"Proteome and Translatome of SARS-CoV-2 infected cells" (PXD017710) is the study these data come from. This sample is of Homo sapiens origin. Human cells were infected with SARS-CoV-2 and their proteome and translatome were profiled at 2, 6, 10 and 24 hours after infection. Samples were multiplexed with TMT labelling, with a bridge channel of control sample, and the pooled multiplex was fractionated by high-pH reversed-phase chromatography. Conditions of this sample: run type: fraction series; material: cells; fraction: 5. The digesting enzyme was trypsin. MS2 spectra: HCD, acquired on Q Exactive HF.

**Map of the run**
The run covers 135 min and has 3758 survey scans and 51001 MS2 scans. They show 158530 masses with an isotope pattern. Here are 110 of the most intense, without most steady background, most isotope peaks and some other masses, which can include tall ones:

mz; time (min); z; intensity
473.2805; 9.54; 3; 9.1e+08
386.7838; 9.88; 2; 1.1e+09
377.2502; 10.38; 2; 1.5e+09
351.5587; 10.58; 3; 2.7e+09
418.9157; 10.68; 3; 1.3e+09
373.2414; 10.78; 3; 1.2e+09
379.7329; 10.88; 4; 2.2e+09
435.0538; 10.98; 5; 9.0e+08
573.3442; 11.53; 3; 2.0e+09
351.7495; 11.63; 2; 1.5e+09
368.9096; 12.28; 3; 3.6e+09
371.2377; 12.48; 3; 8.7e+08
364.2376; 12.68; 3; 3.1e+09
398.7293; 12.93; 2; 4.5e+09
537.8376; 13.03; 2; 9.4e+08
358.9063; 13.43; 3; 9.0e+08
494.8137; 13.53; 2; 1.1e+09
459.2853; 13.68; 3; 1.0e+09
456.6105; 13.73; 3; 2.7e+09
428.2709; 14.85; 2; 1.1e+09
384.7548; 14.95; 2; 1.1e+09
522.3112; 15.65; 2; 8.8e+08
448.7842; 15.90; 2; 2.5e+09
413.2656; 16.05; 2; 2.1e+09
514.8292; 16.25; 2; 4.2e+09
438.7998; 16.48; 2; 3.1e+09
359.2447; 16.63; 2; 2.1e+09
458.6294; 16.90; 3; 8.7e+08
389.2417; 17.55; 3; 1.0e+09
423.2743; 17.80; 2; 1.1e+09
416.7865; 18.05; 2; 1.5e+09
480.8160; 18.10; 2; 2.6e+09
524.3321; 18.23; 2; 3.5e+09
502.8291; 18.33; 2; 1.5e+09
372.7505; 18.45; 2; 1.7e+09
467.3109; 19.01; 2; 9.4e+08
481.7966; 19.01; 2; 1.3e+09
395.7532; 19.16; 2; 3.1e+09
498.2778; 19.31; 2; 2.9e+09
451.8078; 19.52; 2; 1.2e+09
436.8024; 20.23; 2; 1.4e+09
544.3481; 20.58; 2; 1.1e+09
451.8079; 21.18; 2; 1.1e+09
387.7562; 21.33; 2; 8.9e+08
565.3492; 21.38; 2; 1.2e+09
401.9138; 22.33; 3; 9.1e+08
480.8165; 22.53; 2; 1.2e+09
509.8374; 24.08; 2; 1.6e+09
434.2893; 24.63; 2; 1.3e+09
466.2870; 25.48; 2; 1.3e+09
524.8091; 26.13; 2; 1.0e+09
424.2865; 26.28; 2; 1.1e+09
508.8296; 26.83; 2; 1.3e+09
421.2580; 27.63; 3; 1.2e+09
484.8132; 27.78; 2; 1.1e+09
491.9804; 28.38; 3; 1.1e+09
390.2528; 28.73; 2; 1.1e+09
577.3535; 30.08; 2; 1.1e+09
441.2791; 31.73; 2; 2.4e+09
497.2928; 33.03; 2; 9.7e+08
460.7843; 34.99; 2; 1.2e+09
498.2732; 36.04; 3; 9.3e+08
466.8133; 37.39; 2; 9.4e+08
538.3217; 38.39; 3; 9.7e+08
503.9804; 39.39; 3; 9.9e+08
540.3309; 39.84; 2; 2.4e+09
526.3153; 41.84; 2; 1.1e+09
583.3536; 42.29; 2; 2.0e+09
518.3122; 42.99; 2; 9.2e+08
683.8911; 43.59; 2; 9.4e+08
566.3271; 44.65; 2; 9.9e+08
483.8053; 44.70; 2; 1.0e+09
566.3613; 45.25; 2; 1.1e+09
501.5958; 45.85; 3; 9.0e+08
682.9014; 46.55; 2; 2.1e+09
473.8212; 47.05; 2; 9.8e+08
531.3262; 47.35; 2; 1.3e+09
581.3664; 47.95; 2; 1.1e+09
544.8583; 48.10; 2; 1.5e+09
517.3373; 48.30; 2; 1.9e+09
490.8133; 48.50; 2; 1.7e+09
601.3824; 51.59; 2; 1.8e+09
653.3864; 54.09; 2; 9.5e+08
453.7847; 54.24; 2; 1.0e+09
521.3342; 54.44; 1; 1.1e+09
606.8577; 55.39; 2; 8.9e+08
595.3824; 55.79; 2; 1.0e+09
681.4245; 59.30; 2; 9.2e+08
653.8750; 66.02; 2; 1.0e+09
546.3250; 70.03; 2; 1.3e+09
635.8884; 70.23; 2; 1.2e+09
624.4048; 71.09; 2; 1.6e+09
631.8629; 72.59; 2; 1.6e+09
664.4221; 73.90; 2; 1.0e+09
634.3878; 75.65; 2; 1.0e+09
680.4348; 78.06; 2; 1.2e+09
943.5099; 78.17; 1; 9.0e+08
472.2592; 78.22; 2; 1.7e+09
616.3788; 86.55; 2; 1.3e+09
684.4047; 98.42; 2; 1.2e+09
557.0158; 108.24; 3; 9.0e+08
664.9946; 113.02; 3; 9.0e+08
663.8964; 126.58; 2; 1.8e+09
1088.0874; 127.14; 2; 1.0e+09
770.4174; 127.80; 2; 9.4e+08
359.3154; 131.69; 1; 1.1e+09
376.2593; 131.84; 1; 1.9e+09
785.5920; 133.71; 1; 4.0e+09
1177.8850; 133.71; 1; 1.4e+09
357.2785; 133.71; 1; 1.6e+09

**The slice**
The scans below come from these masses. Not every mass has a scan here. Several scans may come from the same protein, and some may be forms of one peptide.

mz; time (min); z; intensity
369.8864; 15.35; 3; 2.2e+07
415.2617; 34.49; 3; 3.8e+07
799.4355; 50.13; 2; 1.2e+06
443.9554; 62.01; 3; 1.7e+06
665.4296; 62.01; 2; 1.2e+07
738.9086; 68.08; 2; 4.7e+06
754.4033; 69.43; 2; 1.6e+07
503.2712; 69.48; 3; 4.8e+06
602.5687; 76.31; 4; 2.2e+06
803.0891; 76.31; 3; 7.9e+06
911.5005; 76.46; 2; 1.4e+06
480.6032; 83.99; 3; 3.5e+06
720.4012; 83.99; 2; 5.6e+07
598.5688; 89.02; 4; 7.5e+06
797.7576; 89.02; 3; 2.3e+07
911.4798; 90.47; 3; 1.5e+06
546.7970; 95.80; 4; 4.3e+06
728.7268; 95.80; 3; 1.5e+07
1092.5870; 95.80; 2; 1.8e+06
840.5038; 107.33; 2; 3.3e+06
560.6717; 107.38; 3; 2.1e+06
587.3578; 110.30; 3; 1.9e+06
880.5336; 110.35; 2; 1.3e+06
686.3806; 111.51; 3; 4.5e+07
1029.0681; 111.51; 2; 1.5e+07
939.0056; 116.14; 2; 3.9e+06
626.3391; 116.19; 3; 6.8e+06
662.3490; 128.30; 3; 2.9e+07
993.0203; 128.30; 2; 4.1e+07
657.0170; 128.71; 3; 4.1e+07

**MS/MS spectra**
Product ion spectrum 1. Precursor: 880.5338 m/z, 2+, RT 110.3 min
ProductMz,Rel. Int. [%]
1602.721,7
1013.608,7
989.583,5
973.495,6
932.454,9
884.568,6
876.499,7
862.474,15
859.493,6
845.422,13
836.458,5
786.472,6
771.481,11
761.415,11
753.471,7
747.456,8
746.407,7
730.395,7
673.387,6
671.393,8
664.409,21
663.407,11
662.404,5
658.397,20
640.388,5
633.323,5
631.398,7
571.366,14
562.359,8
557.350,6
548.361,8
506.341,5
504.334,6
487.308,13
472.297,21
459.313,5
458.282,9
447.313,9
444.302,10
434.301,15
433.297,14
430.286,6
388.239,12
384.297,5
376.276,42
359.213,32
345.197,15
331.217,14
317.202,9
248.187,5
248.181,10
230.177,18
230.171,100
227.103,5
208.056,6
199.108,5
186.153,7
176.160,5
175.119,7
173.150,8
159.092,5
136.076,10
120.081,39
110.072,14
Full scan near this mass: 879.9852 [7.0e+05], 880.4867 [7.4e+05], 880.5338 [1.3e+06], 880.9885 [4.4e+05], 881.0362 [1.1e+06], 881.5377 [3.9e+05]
Likeliest peptide: [TMT6plex]-EIVSLIEAQTAK[TMT6plex] - 0.99
Explained peaks: y1 (376.28), y2 (447.31), y3 (548.36), y5 (747.46), y6 (876.50), y7 (989.58), b1 (359.21), b2 (472.30), b3 (571.37), b4 (658.40), b5 (771.48), b6 (884.57), b7 (1013.61), y2-17 (430.29), b4-18 (640.39), b5-18 (753.47), a1 (331.22), a2 (444.30), intact tag (230.17)
Likely interfering peptide: [TMT6plex]-NGMTLLM[Oxidation]MGSADALPEEPSAK[TMT6plex], charge 3, m/z 879.79; its peaks: y4 (631.40), b4 (633.32), b5 (746.41), b6 (859.49)

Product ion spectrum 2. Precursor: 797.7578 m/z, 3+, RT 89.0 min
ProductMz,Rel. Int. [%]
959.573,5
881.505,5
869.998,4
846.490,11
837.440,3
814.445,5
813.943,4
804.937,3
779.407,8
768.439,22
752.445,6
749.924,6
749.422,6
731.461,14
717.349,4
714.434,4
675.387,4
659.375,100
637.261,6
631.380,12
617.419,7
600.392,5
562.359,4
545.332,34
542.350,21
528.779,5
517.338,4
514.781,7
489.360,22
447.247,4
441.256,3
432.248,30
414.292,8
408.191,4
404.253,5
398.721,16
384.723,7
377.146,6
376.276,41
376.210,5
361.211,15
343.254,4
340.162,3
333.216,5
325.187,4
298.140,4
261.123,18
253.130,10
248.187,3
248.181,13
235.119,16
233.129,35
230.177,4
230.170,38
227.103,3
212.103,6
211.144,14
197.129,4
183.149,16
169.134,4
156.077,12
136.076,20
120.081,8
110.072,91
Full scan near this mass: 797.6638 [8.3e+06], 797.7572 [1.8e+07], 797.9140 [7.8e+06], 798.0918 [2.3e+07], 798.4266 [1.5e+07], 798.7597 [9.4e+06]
Likeliest peptide: [TMT6plex]-MALNHPYFNDLDNQIK[TMT6plex] - 0.99
Explained peaks: y1 (376.28), y2 (489.36), y3 (617.42), y4 (731.46), y5 (846.49), y6 (959.57), b1 (361.21), b2 (432.25), b3 (545.33), b4 (659.38), b5^2 (398.72), b6^2 (447.25), b7^2 (528.78), y3-17 (600.39), y4-17 (714.43), b5-17 (779.41), a1 (333.22), a2 (404.25), a3 (517.34), a4 (631.38), internal-PY-28 (233.13), internal-HP (235.12), internal-PY (261.12), internal-FND (377.15), internal-PYF (408.19), internal-PYFND (637.26), imm. H (110.07), imm. F (120.08), imm. Y (136.08), intact tag (230.17)

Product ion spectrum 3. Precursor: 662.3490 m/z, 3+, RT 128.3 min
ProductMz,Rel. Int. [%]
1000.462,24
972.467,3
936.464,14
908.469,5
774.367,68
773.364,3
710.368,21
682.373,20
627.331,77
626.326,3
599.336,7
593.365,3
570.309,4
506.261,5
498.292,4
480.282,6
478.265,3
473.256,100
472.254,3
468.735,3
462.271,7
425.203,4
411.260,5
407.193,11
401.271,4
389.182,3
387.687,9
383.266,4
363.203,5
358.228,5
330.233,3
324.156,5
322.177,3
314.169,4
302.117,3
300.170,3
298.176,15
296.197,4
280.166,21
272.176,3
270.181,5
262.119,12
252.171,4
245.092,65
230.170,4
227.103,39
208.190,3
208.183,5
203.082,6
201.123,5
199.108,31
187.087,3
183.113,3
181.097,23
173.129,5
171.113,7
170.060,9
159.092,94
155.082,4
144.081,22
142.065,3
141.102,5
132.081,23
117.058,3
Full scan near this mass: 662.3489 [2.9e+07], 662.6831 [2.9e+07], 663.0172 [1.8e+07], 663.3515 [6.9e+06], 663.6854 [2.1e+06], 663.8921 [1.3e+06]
Likeliest peptide: [TMT6plex]-GADPGM[Oxidation]PEPTVLSLLWG - 0.90
Explained peaks: y2 (262.12), b2 (358.23), b3 (473.26), b4 (570.31), b5 (627.33), b6 (774.37), b8 (1000.46), b6-64 (710.37), b8-64 (936.46), a2 (330.23), a5 (599.34), a8 (972.47), internal-PG (155.08), internal-PT-28 (171.11), internal-TV-28 (173.13), internal-PT-18 (181.10), internal-TV-18 (183.11), internal-PT (199.11), internal-TV (201.12), internal-PE (227.10), internal-LW-28 (272.18), internal-PTV-18 (280.17), internal-PTV (298.18), internal-LW (300.17), internal-PGM[Oxidation] (302.12), internal-PEP (324.16), internal-PTVL (411.26), internal-PEPT (425.20), internal-PTVLS (498.29), imm. W (159.09), intact tag (230.17)

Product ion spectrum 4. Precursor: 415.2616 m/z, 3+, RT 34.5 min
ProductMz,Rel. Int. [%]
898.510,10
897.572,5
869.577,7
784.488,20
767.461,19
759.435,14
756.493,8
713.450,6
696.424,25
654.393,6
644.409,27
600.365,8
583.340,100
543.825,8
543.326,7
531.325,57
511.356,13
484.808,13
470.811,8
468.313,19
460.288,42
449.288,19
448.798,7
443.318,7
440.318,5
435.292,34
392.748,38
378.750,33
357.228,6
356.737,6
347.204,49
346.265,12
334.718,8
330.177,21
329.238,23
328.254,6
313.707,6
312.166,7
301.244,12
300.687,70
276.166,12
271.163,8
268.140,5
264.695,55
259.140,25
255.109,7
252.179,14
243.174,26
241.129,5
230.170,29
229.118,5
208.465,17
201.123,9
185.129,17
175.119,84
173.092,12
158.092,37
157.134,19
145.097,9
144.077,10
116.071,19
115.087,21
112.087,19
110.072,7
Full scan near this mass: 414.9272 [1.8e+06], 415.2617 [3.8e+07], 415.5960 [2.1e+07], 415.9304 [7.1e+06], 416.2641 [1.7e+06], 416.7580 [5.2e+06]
Likeliest peptide: [TMT6plex]-VRDIAIATR - 0.99
Explained peaks: y1 (175.12), y2 (276.17), y3 (347.20), y4 (460.29), y5 (531.33), y6 (644.41), y7 (759.44), b1 (329.24), b2^2 (243.17), b3 (600.37), b3^2 (300.69), b4 (713.45), b4^2 (357.23), b5 (784.49), b5^2 (392.75), b6 (897.57), b6^2 (449.29), b7^2 (484.81), y1-17 (158.09), y2-17 (259.14), y3-17 (330.18), y8-17 (898.51), b2-17 (468.31), b3-17 (583.34), b4-17 (696.42), b5-17 (767.46), a1 (301.24), a5 (756.49), a6 (869.58), internal-AT-28 (145.10), internal-IA-28 (157.13), internal-AT (173.09), internal-IA (185.13), internal-DI-28 (201.12), internal-DI (229.12), imm. R-17 (112.09), intact tag (230.17)

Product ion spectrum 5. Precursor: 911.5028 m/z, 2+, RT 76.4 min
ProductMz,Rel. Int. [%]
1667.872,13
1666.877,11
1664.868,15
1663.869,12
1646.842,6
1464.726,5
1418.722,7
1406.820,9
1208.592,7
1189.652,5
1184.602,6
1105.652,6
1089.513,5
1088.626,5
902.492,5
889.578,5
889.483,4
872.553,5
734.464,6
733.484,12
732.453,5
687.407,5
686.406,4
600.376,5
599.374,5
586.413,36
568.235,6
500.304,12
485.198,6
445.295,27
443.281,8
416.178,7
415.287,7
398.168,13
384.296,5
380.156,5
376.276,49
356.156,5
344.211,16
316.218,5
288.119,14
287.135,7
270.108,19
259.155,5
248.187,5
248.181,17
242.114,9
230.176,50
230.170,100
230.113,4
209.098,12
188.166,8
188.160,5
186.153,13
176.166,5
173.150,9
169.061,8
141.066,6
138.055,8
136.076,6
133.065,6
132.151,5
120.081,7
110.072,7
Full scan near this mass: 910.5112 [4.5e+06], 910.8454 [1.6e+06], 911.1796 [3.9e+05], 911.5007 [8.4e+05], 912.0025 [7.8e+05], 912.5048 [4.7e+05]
Likeliest peptide: [Acetyl]-SGTQSTITDRFPLK[TMT6plex] - 0.99
Explained peaks: y1 (376.28), y3 (586.41), y4 (733.48), y5 (889.58), y7 (1105.65), y10 (1406.82), b3 (288.12), b4 (416.18), b10 (1089.51), y5-17 (872.55), y7-17 (1088.63), b2-18 (169.06), b3-18 (270.11), b4-18 (398.17), b5-18 (485.20), p-18^2 (902.49), internal-GTQ (287.14), imm. F (120.08), intact tag (230.17)

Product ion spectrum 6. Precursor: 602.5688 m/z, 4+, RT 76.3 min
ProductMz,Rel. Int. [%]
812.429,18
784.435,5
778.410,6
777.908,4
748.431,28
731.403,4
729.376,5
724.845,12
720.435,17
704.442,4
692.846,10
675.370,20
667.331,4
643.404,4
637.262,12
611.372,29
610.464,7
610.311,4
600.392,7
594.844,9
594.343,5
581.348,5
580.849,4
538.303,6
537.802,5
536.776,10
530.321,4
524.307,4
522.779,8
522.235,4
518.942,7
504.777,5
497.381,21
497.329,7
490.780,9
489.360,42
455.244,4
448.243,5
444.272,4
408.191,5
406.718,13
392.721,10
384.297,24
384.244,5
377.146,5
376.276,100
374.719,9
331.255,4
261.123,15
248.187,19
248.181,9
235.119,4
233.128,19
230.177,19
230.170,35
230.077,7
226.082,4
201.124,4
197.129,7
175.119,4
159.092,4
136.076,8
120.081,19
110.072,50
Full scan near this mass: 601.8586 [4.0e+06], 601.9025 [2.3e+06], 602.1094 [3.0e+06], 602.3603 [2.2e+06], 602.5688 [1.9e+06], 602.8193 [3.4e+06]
Relative to scan 2, this peptide measures about 15.99 Da heavier. Shared peaks include scan 2's y1 and y2. Shifted by that mass, divided by the ion's charge: that scan's b2 to 448.24, b4 to 675.37, b5^2 to 406.72, b6^2 to 455.24, b7^2 to 536.78.
Likeliest peptide: [TMT6plex]-M[Oxidation]ALNHPYFNDLDNQIK[TMT6plex] - 0.99
Explained peaks: y1 (376.28), y2 (489.36), y7^2 (537.80), b2 (448.24), b4 (675.37), b5 (812.43), b5^2 (406.72), b6^2 (455.24), b7^2 (536.78), b8^2 (610.31), b9^2 (667.33), b10^2 (724.85), y3-17 (600.39), b2-64 (384.24), b3-64 (497.33), b4-64 (611.37), b5-64 (748.43), a5 (784.44), internal-ND (230.08), internal-PY-28 (233.13), internal-HP (235.12), internal-PY (261.12), internal-FND (377.15), internal-PYF (408.19), internal-PYFN (522.24), internal-PYFND (637.26), imm. H (110.07), imm. F (120.08), imm. Y (136.08), intact tag (230.17)

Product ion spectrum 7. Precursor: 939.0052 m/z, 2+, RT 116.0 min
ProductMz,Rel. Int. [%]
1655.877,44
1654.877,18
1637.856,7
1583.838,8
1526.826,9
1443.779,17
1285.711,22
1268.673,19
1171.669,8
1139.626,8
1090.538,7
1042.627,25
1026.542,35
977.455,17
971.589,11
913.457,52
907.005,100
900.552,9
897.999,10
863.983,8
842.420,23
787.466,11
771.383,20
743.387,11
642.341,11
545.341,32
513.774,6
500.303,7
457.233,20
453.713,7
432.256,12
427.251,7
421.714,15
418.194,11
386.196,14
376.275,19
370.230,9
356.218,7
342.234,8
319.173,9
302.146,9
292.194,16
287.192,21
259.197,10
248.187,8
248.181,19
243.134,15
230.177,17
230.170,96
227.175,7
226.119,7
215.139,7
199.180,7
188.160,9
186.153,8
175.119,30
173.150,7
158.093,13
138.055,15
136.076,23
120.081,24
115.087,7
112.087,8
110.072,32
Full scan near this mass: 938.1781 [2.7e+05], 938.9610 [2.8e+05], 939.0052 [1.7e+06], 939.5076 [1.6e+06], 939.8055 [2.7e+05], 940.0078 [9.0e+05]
Likeliest peptide: [TMT6plex]-GM[Oxidation]GTNEAAIIEILSGR - 0.99
Explained peaks: y1 (175.12), y3 (319.17), y4 (432.26), y5 (545.34), y7 (787.47), y8 (900.55), y9 (971.59), y10 (1042.63), y11 (1171.67), y12 (1285.71), y14 (1443.78), b1 (287.19), b8 (977.46), b9 (1090.54), y1-17 (158.09), y3-17 (302.15), y15-64 (1526.83), b2-64 (370.23), b3-64 (427.25), b5-64 (642.34), b6-64 (771.38), b7-64 (842.42), b8-64 (913.46), b9-64 (1026.54), b10-64 (1139.63), b11-64 (1268.67), a1 (259.20), p-64^2 (907.01), internal-IIE (356.22), imm. R-17 (112.09), intact tag (230.17)

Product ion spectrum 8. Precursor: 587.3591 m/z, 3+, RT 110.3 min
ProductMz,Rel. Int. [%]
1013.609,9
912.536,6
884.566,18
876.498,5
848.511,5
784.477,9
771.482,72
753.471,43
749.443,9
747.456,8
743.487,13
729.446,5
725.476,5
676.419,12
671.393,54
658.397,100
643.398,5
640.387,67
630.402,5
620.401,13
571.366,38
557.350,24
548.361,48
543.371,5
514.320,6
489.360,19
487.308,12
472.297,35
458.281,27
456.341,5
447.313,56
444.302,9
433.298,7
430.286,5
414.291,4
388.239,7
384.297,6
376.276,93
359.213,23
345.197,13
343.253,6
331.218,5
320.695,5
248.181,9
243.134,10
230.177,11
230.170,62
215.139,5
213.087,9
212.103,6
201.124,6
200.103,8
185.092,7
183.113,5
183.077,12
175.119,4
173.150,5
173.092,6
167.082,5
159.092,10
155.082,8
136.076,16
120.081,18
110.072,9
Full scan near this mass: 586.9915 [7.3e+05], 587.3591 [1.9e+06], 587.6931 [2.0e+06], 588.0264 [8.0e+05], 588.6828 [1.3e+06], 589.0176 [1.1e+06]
Same neutral mass as scan 1, in a different charge state and at about the same time. Shared peaks include that scan's b5, b6, b7, y1, y2, y3, y5 and y6.
Likeliest peptide: [TMT6plex]-EIVSLIEAQTAK[TMT6plex] - 0.99
Explained peaks: y1 (376.28), y2 (447.31), y3 (548.36), y4 (676.42), y5 (747.46), y6 (876.50), b1 (359.21), b2 (472.30), b3 (571.37), b4 (658.40), b5 (771.48), b6 (884.57), b7 (1013.61), y2-17 (430.29), y5-18 (729.45), b4-18 (640.39), b5-18 (753.47), a1 (331.22), a2 (444.30), a3 (543.37), a4 (630.40), a5 (743.49), internal-TA-18 (155.08), internal-TA (173.09), internal-SL-18 (183.11), internal-AQ (200.10), internal-SL (201.12), internal-IE-28 (215.14), internal-IE (243.13), intact tag (230.17)

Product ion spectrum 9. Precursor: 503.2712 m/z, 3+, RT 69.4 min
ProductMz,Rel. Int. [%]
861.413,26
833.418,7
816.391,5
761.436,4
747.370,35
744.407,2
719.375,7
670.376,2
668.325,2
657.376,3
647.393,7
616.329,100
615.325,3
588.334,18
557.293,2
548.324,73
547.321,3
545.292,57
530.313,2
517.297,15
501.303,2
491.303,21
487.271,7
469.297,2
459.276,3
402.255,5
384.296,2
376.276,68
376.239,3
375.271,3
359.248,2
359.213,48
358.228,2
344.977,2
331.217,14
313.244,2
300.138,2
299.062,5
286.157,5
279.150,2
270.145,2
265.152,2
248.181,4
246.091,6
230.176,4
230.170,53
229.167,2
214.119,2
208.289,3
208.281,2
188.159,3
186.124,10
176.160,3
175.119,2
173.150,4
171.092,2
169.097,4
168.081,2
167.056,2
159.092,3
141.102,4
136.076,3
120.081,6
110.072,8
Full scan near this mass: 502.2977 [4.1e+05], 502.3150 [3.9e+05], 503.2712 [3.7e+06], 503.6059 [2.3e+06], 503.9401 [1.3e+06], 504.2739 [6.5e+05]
Likeliest peptide: [TMT6plex]-EWAMNVGDK[TMT6plex] - 0.99
Explained peaks: y1 (376.28), y2 (491.30), y3 (548.32), y4 (647.39), y5 (761.44), b1 (359.21), b2 (545.29), b3 (616.33), b4 (747.37), b5 (861.41), y1-17 (359.25), y3-18 (530.31), y5-17 (744.41), a1 (331.22), a2 (517.30), a3 (588.33), a4 (719.38), a5 (833.42), internal-NV-28 (186.12), internal-NV (214.12), internal-MN (246.09), imm. W (159.09), intact tag (230.17)

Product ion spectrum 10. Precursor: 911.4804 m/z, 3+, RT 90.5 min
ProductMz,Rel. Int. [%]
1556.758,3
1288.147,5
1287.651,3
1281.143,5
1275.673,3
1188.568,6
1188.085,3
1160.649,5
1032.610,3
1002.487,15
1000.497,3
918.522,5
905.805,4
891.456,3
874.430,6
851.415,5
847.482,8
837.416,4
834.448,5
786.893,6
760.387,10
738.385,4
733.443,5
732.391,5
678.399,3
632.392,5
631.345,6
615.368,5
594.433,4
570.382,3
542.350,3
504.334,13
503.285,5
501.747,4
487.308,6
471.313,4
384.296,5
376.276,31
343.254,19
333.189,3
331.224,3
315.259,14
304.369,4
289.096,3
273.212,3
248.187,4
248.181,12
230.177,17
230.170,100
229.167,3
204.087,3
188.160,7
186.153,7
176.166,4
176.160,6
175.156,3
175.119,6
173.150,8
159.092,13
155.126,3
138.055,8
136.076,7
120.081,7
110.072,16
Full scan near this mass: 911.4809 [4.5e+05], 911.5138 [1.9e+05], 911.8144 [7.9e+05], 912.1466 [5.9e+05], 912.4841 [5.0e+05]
Likeliest peptide: [TMT6plex]-LC[Carbamidomethyl]QENQWLRDELANTQQK[TMT6plex] - 0.99
Explained peaks: y1 (376.28), y2 (504.33), y3 (632.39), y4 (733.44), y5 (847.48), y6 (918.52), y8 (1160.65), y9 (1275.67), b1 (343.25), b2 (503.29), b3 (631.35), b4 (760.39), b5 (874.43), b6 (1002.49), b7 (1188.57), b10^2 (786.89), b11^2 (851.42), b14^2 (1000.50), y2-17 (487.31), y3-17 (615.37), a1 (315.26), a4 (732.39), p-17^3 (905.81), imm. W (159.09), intact tag (230.17)

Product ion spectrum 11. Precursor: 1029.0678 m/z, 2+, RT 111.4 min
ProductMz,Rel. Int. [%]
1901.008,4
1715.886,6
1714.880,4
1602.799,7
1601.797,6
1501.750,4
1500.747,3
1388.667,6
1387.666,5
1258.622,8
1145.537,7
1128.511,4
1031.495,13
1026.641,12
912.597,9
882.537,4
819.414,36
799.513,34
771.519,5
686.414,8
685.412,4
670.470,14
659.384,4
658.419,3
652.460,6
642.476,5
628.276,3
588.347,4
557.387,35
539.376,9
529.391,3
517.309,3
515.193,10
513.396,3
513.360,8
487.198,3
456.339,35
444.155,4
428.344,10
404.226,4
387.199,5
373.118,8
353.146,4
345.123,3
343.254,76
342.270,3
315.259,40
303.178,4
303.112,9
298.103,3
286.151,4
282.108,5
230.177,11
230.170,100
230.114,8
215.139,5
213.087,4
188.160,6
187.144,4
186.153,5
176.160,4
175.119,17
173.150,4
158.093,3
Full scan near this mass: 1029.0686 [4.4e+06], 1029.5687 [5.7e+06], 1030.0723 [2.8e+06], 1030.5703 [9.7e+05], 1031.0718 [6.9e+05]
Likeliest peptide: [TMT6plex]-LITIEINPDC[Carbamidomethyl]AAITQR - 0.99
Explained peaks: y1 (175.12), y2 (303.18), y3 (404.23), y4 (517.31), y5 (588.35), y6 (659.38), y7 (819.41), y9 (1031.50), y10 (1145.54), y11 (1258.62), y12 (1387.67), y13 (1500.75), y14 (1601.80), y15 (1714.88), b1 (343.25), b2 (456.34), b3 (557.39), b4 (670.47), b5 (799.51), b6 (912.60), b7 (1026.64), y1-17 (158.09), y2-17 (286.15), y3-17 (387.20), y10-17 (1128.51), b3-18 (539.38), b4-18 (652.46), a1 (315.26), a2 (428.34), a3 (529.39), a4 (642.48), a5 (771.52), internal-IT-28 (187.14), internal-PD (213.09), internal-IT (215.14), internal-TQ (230.11), internal-C[Carbamidomethyl]AA (303.11), internal-PDC[Carbamidomethyl] (373.12), internal-PDC[Carbamidomethyl]A (444.16), internal-PDC[Carbamidomethyl]AA (515.19), internal-PDC[Carbamidomethyl]AAI (628.28), intact tag (230.17), y12+i (1388.67), y13+i (1501.75), y14+i (1602.80), y15+i (1715.89)

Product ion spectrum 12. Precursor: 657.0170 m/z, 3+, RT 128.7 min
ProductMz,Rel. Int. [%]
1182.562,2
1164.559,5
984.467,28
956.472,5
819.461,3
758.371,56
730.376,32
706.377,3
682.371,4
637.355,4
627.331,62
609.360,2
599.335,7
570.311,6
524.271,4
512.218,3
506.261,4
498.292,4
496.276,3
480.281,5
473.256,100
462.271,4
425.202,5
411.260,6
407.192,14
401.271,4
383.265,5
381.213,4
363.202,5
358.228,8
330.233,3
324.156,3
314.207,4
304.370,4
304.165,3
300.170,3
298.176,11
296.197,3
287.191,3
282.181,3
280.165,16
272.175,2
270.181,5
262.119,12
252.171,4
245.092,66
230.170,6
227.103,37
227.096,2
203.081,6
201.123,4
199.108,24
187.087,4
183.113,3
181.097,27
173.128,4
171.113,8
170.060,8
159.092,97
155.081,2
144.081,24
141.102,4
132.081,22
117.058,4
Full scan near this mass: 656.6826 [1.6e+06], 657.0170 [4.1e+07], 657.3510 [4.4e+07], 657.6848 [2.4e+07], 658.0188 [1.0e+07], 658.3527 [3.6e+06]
Against scan 3, the neutral mass is about 16.00 Da lighter. Recurring here: that scan's b2, b3, b4, b5 and y2. Shifted by that mass: scan 3's b6 to 758.37, b8 to 984.47.
Likeliest peptide: [TMT6plex]-GADPGMPEPTVLSLLWG - 0.99
Explained peaks: y2 (262.12), b1 (287.19), b2 (358.23), b3 (473.26), b4 (570.31), b5 (627.33), b6 (758.37), b8 (984.47), b10 (1182.56), b10-18 (1164.56), a2 (330.23), a5 (599.34), a6 (730.38), a8 (956.47), internal-PG (155.08), internal-PT-28 (171.11), internal-TV-28 (173.13), internal-PT-18 (181.10), internal-TV-18 (183.11), internal-PT (199.11), internal-TV (201.12), internal-PE (227.10), internal-LW-28 (272.18), internal-PTV-18 (280.17), internal-TVL-18 (296.20), internal-PTV (298.18), internal-LW (300.17), internal-TVL (314.21), internal-PEP (324.16), internal-PTVL (411.26), internal-PEPT (425.20), internal-PTVLS (498.29), internal-PGMPE (512.22), internal-PEPTV (524.27), internal-PEPTVL (637.36), imm. W (159.09), intact tag (230.17)

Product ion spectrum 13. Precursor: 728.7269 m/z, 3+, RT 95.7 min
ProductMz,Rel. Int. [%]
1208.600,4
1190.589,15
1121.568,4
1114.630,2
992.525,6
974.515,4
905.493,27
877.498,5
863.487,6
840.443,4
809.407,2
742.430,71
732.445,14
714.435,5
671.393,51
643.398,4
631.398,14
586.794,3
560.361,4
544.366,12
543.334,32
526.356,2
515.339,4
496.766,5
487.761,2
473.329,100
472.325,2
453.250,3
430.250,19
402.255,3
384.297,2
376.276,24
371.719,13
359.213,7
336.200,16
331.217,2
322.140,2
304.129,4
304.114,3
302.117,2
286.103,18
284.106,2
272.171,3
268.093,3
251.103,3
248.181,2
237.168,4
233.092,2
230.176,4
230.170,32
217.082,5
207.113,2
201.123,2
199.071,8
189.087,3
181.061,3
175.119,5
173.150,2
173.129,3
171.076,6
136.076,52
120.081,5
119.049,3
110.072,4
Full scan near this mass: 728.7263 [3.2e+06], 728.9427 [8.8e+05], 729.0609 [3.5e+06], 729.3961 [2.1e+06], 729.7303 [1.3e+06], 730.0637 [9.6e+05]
Likeliest peptide: [TMT6plex]-EAIQAYSESLMTSAPK[TMT6plex] - 0.99
Explained peaks: y1 (376.28), y2 (473.33), y2^2 (237.17), y3 (544.37), y4 (631.40), y5 (732.45), y6 (863.49), b1 (359.21), b2 (430.25), b3 (543.33), b4 (671.39), b5 (742.43), b6 (905.49), b7 (992.53), b8 (1121.57), b9 (1208.60), y3-18 (526.36), y5-18 (714.44), b7-18 (974.52), b9-18 (1190.59), a1 (331.22), a2 (402.26), a3 (515.34), a4 (643.40), a6 (877.50), internal-TS-18 (171.08), internal-SL-28 (173.13), internal-TS (189.09), internal-SE-18 (199.07), internal-SL (201.12), internal-SE (217.08), internal-YS-18 (233.09), internal-YS (251.10), internal-SES-18 (286.10), internal-SES (304.11), internal-AYS-18 (304.13), internal-AYS (322.14), imm. Y (136.08), intact tag (230.17)

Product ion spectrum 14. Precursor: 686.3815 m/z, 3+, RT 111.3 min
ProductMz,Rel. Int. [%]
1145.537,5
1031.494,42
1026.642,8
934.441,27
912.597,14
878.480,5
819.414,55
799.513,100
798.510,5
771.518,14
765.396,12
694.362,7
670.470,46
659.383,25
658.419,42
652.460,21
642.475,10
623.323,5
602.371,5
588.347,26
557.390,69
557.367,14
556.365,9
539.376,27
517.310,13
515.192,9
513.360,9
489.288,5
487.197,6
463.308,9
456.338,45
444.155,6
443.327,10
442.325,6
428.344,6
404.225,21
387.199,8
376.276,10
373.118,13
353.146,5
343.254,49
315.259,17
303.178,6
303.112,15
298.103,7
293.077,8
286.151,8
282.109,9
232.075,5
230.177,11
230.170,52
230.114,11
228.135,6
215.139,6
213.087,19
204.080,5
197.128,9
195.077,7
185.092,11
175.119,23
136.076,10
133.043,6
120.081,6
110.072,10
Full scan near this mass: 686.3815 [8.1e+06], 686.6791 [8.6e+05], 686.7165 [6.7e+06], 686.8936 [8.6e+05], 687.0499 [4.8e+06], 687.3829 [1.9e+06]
Same neutral mass as scan 11, at another charge and at about the same time. Shared peaks include that scan's y2, y3, y4, y5, y6, y7, y9 and y10.
Likeliest peptide: [TMT6plex]-LITIEINPDC[Carbamidomethyl]AAITQR - 0.99
Explained peaks: y1 (175.12), y2 (303.18), y3 (404.23), y4 (517.31), y5 (588.35), y6 (659.38), y7 (819.41), y8 (934.44), y9 (1031.49), y10 (1145.54), b1 (343.25), b2 (456.34), b3 (557.39), b4 (670.47), b5 (799.51), b6 (912.60), b7 (1026.64), y2-17 (286.15), y3-17 (387.20), b3-18 (539.38), b4-18 (652.46), a1 (315.26), a2 (428.34), a4 (642.48), a5 (771.52), internal-PD-28 (185.09), internal-IT-18 (197.13), internal-C[Carbamidomethyl]A-28 (204.08), internal-PD (213.09), internal-IT (215.14), internal-IN (228.14), internal-TQ (230.11), internal-C[Carbamidomethyl]A (232.08), internal-C[Carbamidomethyl]AA (303.11), internal-PDC[Carbamidomethyl] (373.12), internal-PDC[Carbamidomethyl]A (444.16), internal-PDC[Carbamidomethyl]AA (515.19), imm. C(cam) (133.04), intact tag (230.17)
Likely interfering peptide: [TMT6plex]-TYEAALETIQNMSK[TMT6plex], charge 3, m/z 686.37; its peaks: y1 (376.28), y2 (463.31), b3 (623.32), b4 (694.36), b5 (765.40), b6 (878.48)

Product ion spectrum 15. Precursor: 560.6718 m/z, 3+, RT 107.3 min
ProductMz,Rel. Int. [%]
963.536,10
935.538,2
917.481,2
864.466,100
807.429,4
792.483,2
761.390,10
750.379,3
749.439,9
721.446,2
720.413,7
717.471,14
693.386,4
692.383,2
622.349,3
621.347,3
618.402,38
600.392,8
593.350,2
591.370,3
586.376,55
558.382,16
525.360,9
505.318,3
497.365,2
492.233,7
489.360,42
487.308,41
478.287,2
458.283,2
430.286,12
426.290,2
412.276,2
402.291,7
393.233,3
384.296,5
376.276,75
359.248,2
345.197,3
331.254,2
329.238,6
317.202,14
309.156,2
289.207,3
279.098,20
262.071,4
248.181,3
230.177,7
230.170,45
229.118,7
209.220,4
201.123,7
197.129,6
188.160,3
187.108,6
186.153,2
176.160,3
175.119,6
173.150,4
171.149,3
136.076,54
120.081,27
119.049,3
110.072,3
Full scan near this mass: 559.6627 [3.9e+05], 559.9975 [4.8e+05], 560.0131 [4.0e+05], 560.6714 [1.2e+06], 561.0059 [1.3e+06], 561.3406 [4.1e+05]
Likeliest peptide: [TMT6plex]-SIGVYDVVELK[TMT6plex] - 0.99
Explained peaks: y1 (376.28), y2 (489.36), y3 (618.40), y4 (717.47), b1 (317.20), b2 (430.29), b3 (487.31), b4 (586.38), b5 (749.44), b6 (864.47), b7 (963.54), y1-17 (359.25), y3-18 (600.39), b2-18 (412.28), a1 (289.21), a2 (402.29), a4 (558.38), a5 (721.45), a7 (935.54), internal-VE-28 (201.12), internal-VE (229.12), internal-YD (279.10), imm. Y (136.08), intact tag (230.17)

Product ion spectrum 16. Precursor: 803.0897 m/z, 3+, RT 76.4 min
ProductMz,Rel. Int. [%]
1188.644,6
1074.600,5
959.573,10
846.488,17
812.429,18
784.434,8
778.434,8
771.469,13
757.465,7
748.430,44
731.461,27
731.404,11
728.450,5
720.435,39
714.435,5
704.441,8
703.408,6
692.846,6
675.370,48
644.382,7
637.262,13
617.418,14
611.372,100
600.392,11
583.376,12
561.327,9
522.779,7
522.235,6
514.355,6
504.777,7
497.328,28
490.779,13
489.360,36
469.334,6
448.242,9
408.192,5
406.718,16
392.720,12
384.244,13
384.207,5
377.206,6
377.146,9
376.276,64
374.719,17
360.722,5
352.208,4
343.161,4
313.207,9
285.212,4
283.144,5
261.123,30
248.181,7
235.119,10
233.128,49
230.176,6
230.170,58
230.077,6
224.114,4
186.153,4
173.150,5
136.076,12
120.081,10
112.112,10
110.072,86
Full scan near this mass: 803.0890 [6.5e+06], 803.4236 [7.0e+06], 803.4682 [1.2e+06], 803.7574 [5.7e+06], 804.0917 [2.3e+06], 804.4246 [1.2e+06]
The same neutral mass as scan 6, in a different charge state and at about the same time. Shared peaks include scan 6's b2, b4, b5, b5^2, y1 and y2.
Likeliest peptide: [TMT6plex]-M[Oxidation]ALNHPYFNDLDNQIK[TMT6plex] - 0.99
Explained peaks: y1 (376.28), y2 (489.36), y3 (617.42), y4 (731.46), y5 (846.49), y6 (959.57), y7 (1074.60), y8 (1188.64), b1 (377.21), b2 (448.24), b3 (561.33), b4 (675.37), b5 (812.43), b5^2 (406.72), y3-17 (600.39), y4-17 (714.44), b2-64 (384.24), b3-64 (497.33), b4-64 (611.37), b5-64 (748.43), a5 (784.43), internal-NDL (343.16), internal-FND (377.15), internal-PYF (408.19), internal-PYFN (522.24), internal-PYFND (637.26), imm. H (110.07), imm. F (120.08), imm. Y (136.08), intact tag (230.17)

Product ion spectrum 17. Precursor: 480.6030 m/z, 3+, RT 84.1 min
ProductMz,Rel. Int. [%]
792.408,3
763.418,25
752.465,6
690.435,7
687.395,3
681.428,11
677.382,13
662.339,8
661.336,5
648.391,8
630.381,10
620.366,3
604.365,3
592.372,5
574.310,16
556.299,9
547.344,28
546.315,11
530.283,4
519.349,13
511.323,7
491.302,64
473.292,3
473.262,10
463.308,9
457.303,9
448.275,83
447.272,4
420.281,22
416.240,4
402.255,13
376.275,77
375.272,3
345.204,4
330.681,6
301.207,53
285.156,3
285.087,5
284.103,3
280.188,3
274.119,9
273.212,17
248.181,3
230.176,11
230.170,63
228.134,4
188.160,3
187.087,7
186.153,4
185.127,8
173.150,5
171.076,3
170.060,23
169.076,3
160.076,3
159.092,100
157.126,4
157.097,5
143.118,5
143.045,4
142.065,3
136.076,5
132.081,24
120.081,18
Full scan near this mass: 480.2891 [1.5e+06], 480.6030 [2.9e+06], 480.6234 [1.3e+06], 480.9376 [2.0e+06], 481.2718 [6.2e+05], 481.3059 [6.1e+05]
Likeliest peptide: [TMT6plex]-AFVTDWDK[TMT6plex] - 0.99
Explained peaks: y1 (376.28), y2 (491.30), y3 (677.38), y4 (792.41), b1 (301.21), b2 (448.28), b3 (547.34), b4 (648.39), b5 (763.42), y2-18 (473.29), y3-17^2 (330.68), b4-18 (630.38), a1 (273.21), a2 (420.28), a3 (519.35), imm. F (120.08), imm. W (159.09), intact tag (230.17)

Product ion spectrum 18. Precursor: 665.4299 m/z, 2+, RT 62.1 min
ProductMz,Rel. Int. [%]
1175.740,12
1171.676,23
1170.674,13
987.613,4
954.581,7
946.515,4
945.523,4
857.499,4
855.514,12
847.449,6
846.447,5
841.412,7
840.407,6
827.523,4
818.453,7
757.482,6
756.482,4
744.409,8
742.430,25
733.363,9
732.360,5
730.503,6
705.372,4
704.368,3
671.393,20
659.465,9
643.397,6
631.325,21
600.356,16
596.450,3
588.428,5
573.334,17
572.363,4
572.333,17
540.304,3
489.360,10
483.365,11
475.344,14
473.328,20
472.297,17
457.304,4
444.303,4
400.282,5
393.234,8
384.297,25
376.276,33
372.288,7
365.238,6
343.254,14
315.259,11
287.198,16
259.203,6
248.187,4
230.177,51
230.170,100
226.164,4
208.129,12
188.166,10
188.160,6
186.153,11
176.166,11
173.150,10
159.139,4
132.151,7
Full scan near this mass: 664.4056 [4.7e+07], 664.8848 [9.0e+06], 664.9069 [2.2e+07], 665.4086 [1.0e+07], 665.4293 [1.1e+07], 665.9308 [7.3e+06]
Likeliest peptide: [TMT6plex]-LEQAAIVK[TMT6plex] - 0.99
Explained peaks: y1 (376.28), y2 (475.34), y3 (588.43), y4 (659.47), y5 (730.50), y7 (987.61), b1 (343.25), b2 (472.30), b3 (600.36), b4 (671.39), b5 (742.43), b6 (855.51), b7 (954.58), a1 (315.26), a2 (444.30), a3 (572.36), a4 (643.40), a6 (827.52), intact tag (230.17)

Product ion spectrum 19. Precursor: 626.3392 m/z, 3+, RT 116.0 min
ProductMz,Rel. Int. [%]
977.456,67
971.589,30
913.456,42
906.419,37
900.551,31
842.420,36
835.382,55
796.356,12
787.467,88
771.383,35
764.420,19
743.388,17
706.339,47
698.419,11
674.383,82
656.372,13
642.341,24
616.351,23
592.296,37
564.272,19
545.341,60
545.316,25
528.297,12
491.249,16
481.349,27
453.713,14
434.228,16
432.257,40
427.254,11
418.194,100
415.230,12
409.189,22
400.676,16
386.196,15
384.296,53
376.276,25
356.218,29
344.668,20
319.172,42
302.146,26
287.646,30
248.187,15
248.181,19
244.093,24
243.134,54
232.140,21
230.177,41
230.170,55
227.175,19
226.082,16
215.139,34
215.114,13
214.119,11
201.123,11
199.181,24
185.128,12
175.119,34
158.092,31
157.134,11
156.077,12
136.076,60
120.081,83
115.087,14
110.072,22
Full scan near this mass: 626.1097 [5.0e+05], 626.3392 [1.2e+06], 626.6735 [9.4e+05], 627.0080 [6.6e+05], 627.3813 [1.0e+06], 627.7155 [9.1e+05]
The same neutral mass as scan 7, in a different charge state and at about the same time. Shared peaks include scan 7's b8, y1, y3, y4, y5, y7, y8 and y9.
Likeliest peptide: [TMT6plex]-GM[Oxidation]GTNEAAIIEILSGR - 0.99
Explained peaks: y1 (175.12), y2 (232.14), y3 (319.17), y4 (432.26), y5 (545.34), y6 (674.38), y7 (787.47), y8 (900.55), y9 (971.59), b2 (434.23), b3 (491.25), b4 (592.30), b5 (706.34), b6 (835.38), b7 (906.42), b8 (977.46), y1-17 (158.09), y2-17 (215.11), y3-17 (302.15), y4-17 (415.23), y6-18 (656.37), b3-64 (427.25), b4-64 (528.30), b5-64 (642.34), b6-64 (771.38), b7-64 (842.42), b8-64 (913.46), internal-AI-28 (157.13), internal-AI (185.13), internal-II-28 (199.18), internal-LS (201.12), internal-IE-28 (215.14), internal-NE-18 (226.08), internal-II (227.18), internal-IE (243.13), internal-NE (244.09), internal-IIE (356.22), intact tag (230.17)

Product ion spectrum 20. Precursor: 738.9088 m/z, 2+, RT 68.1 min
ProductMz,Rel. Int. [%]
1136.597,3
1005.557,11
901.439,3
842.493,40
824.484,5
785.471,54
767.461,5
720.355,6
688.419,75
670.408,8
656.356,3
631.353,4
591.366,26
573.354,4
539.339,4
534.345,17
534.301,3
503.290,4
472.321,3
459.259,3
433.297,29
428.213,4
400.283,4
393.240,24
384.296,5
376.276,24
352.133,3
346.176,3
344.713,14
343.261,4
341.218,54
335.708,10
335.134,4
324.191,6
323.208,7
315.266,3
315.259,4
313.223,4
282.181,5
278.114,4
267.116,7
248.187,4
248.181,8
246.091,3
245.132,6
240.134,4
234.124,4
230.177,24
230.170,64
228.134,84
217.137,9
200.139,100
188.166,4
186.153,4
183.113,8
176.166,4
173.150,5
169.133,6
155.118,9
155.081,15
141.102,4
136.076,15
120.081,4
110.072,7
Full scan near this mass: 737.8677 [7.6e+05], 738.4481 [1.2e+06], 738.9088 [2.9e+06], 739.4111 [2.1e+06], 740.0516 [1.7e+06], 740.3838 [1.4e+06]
Likeliest peptide: NILMYGPPGTGK[TMT6plex] - 0.99
Explained peaks: y1 (376.28), y2 (433.30), y3 (534.35), y4 (591.37), y5 (688.42), y6 (785.47), y6^2 (393.24), y7 (842.49), y8 (1005.56), y9 (1136.60), b2 (228.13), b3 (341.22), y4-18 (573.35), y5-18 (670.41), y6-18 (767.46), y7-18 (824.48), b3-18 (323.21), b3-17 (324.19), a2 (200.14), a3 (313.22), internal-GP (155.08), internal-LM-28 (217.14), internal-LM (245.13), internal-MYG (352.13), imm. Y (136.08), intact tag (230.17)

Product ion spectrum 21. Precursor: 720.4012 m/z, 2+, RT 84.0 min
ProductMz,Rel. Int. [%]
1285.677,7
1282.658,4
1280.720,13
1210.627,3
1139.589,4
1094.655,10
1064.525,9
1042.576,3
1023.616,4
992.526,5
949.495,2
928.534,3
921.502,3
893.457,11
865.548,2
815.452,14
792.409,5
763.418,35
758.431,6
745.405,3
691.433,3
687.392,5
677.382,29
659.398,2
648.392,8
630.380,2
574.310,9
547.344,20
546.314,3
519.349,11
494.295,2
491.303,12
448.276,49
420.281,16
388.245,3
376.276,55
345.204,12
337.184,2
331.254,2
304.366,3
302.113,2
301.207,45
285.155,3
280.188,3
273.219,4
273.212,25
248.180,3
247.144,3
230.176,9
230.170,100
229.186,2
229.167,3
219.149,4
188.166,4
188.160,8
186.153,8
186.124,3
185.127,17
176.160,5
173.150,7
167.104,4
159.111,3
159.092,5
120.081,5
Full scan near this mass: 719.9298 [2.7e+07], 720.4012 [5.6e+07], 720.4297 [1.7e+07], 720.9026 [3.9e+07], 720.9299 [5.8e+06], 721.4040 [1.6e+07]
The same neutral mass as scan 17, at another charge and at about the same time. Recurring here: that scan's b2, b3, b4, b5, y1, y2, y3 and y4.
Likeliest peptide: [TMT6plex]-AFVTDWDK[TMT6plex] - 0.99
Explained peaks: y1 (376.28), y2 (491.30), y3 (677.38), y4 (792.41), y5 (893.46), y6 (992.53), y7 (1139.59), b1 (301.21), b2 (448.28), b3 (547.34), b4 (648.39), b5 (763.42), b6 (949.50), b7 (1064.53), b4-18 (630.38), b5-18 (745.41), a1 (273.21), a2 (420.28), a3 (519.35), a6 (921.50), internal-FV-28 (219.15), internal-FV (247.14), internal-DW (302.11), imm. F (120.08), imm. W (159.09), intact tag (230.17)

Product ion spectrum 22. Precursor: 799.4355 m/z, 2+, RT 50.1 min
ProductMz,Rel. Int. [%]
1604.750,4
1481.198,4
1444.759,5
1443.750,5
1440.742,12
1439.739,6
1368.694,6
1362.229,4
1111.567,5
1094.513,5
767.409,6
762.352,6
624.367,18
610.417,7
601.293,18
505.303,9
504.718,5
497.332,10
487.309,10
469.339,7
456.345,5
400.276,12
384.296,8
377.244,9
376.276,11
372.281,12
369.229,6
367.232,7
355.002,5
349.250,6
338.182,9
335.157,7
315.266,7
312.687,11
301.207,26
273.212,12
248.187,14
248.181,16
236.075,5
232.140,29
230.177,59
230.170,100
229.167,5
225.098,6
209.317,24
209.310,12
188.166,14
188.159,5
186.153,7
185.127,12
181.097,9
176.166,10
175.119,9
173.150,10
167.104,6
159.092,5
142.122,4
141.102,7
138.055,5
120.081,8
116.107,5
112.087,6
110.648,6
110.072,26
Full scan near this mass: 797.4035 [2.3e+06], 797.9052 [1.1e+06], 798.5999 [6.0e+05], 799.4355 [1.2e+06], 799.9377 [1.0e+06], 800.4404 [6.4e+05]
Likeliest peptide: [TMT6plex]-AVSHLVTWQDGR - 0.99
Explained peaks: y1 (175.12), y2 (232.14), y6 (762.35), y9 (1111.57), b1 (301.21), b2 (400.28), b3 (487.31), b4 (624.37), a1 (273.21), a2 (372.28), internal-SHL (338.18), imm. H (110.07), imm. R-17 (112.09), imm. W (159.09), intact tag (230.17)

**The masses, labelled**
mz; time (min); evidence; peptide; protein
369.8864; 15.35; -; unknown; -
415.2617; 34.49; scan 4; [TMT6plex]-VRDIAIATR; ATAD3A (or a close relative)
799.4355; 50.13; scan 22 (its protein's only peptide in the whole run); [TMT6plex]-AVSHLVTWQDGR; SHPK (rests on one peptide)
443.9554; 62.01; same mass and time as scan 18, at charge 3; [TMT6plex]-LEQAAIVK[TMT6plex]; FKBP5
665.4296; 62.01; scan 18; [TMT6plex]-LEQAAIVK[TMT6plex]; FKBP5
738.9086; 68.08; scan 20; NILMYGPPGTGK[TMT6plex]; ATAD3A
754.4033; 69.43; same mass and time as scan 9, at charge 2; [TMT6plex]-EWAMNVGDK[TMT6plex]; COMT
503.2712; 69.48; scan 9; [TMT6plex]-EWAMNVGDK[TMT6plex]; COMT
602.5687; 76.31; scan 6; [TMT6plex]-M[Oxidation]ALNHPYFNDLDNQIK[TMT6plex]; CDK1
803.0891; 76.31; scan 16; [TMT6plex]-M[Oxidation]ALNHPYFNDLDNQIK[TMT6plex]; CDK1
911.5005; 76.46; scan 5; [Acetyl]-SGTQSTITDRFPLK[TMT6plex]; ARHGEF12
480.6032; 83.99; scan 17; [TMT6plex]-AFVTDWDK[TMT6plex]; ATAD3A
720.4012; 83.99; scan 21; [TMT6plex]-AFVTDWDK[TMT6plex]; ATAD3A
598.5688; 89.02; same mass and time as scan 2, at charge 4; [TMT6plex]-MALNHPYFNDLDNQIK[TMT6plex]; CDK1
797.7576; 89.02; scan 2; [TMT6plex]-MALNHPYFNDLDNQIK[TMT6plex]; CDK1
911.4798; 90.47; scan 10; [TMT6plex]-LC[Carbamidomethyl]QENQWLRDELANTQQK[TMT6plex]; KLC1
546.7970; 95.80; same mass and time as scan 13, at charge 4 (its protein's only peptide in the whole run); [TMT6plex]-EAIQAYSESLMTSAPK[TMT6plex]; SCARB1 (or a close relative) (rests on one peptide)
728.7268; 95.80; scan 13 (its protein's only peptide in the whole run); [TMT6plex]-EAIQAYSESLMTSAPK[TMT6plex]; SCARB1 (or a close relative) (rests on one peptide)
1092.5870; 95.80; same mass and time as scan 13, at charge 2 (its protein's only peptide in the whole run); [TMT6plex]-EAIQAYSESLMTSAPK[TMT6plex]; SCARB1 (or a close relative) (rests on one peptide)
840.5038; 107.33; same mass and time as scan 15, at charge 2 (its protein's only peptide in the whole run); [TMT6plex]-SIGVYDVVELK[TMT6plex]; CPSF7 (rests on one peptide)
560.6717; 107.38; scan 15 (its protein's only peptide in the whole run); [TMT6plex]-SIGVYDVVELK[TMT6plex]; CPSF7 (rests on one peptide)
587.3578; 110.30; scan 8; [TMT6plex]-EIVSLIEAQTAK[TMT6plex]; PCF11
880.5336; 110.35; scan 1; [TMT6plex]-EIVSLIEAQTAK[TMT6plex]; PCF11
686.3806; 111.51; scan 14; [TMT6plex]-LITIEINPDC[Carbamidomethyl]AAITQR; COMT
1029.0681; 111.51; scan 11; [TMT6plex]-LITIEINPDC[Carbamidomethyl]AAITQR; COMT
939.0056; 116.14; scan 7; [TMT6plex]-GM[Oxidation]GTNEAAIIEILSGR; ANXA13
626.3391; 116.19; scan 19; [TMT6plex]-GM[Oxidation]GTNEAAIIEILSGR; ANXA13
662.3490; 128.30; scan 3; [TMT6plex]-GADPGM[Oxidation]PEPTVLSLLWG; TOMM7
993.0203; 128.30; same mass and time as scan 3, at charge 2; [TMT6plex]-GADPGM[Oxidation]PEPTVLSLLWG; TOMM7
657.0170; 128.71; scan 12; [TMT6plex]-GADPGMPEPTVLSLLWG; TOMM7

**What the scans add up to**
- Scans 4, 17, 20 and 21: 3 peptides of ATPase family AAA domain-containing protein 3A (ATAD3A, Q9NVI7). These scans cover residues 239-246, 328-336 and 347-358 of its 586 residues. 1 of the peptides could also come from a close relative.
- Scans 9, 11 and 14: 2 peptides of Catechol O-methyltransferase (COMT, P21964). These scans cover residues 87-95 and 136-151 of its 271 residues.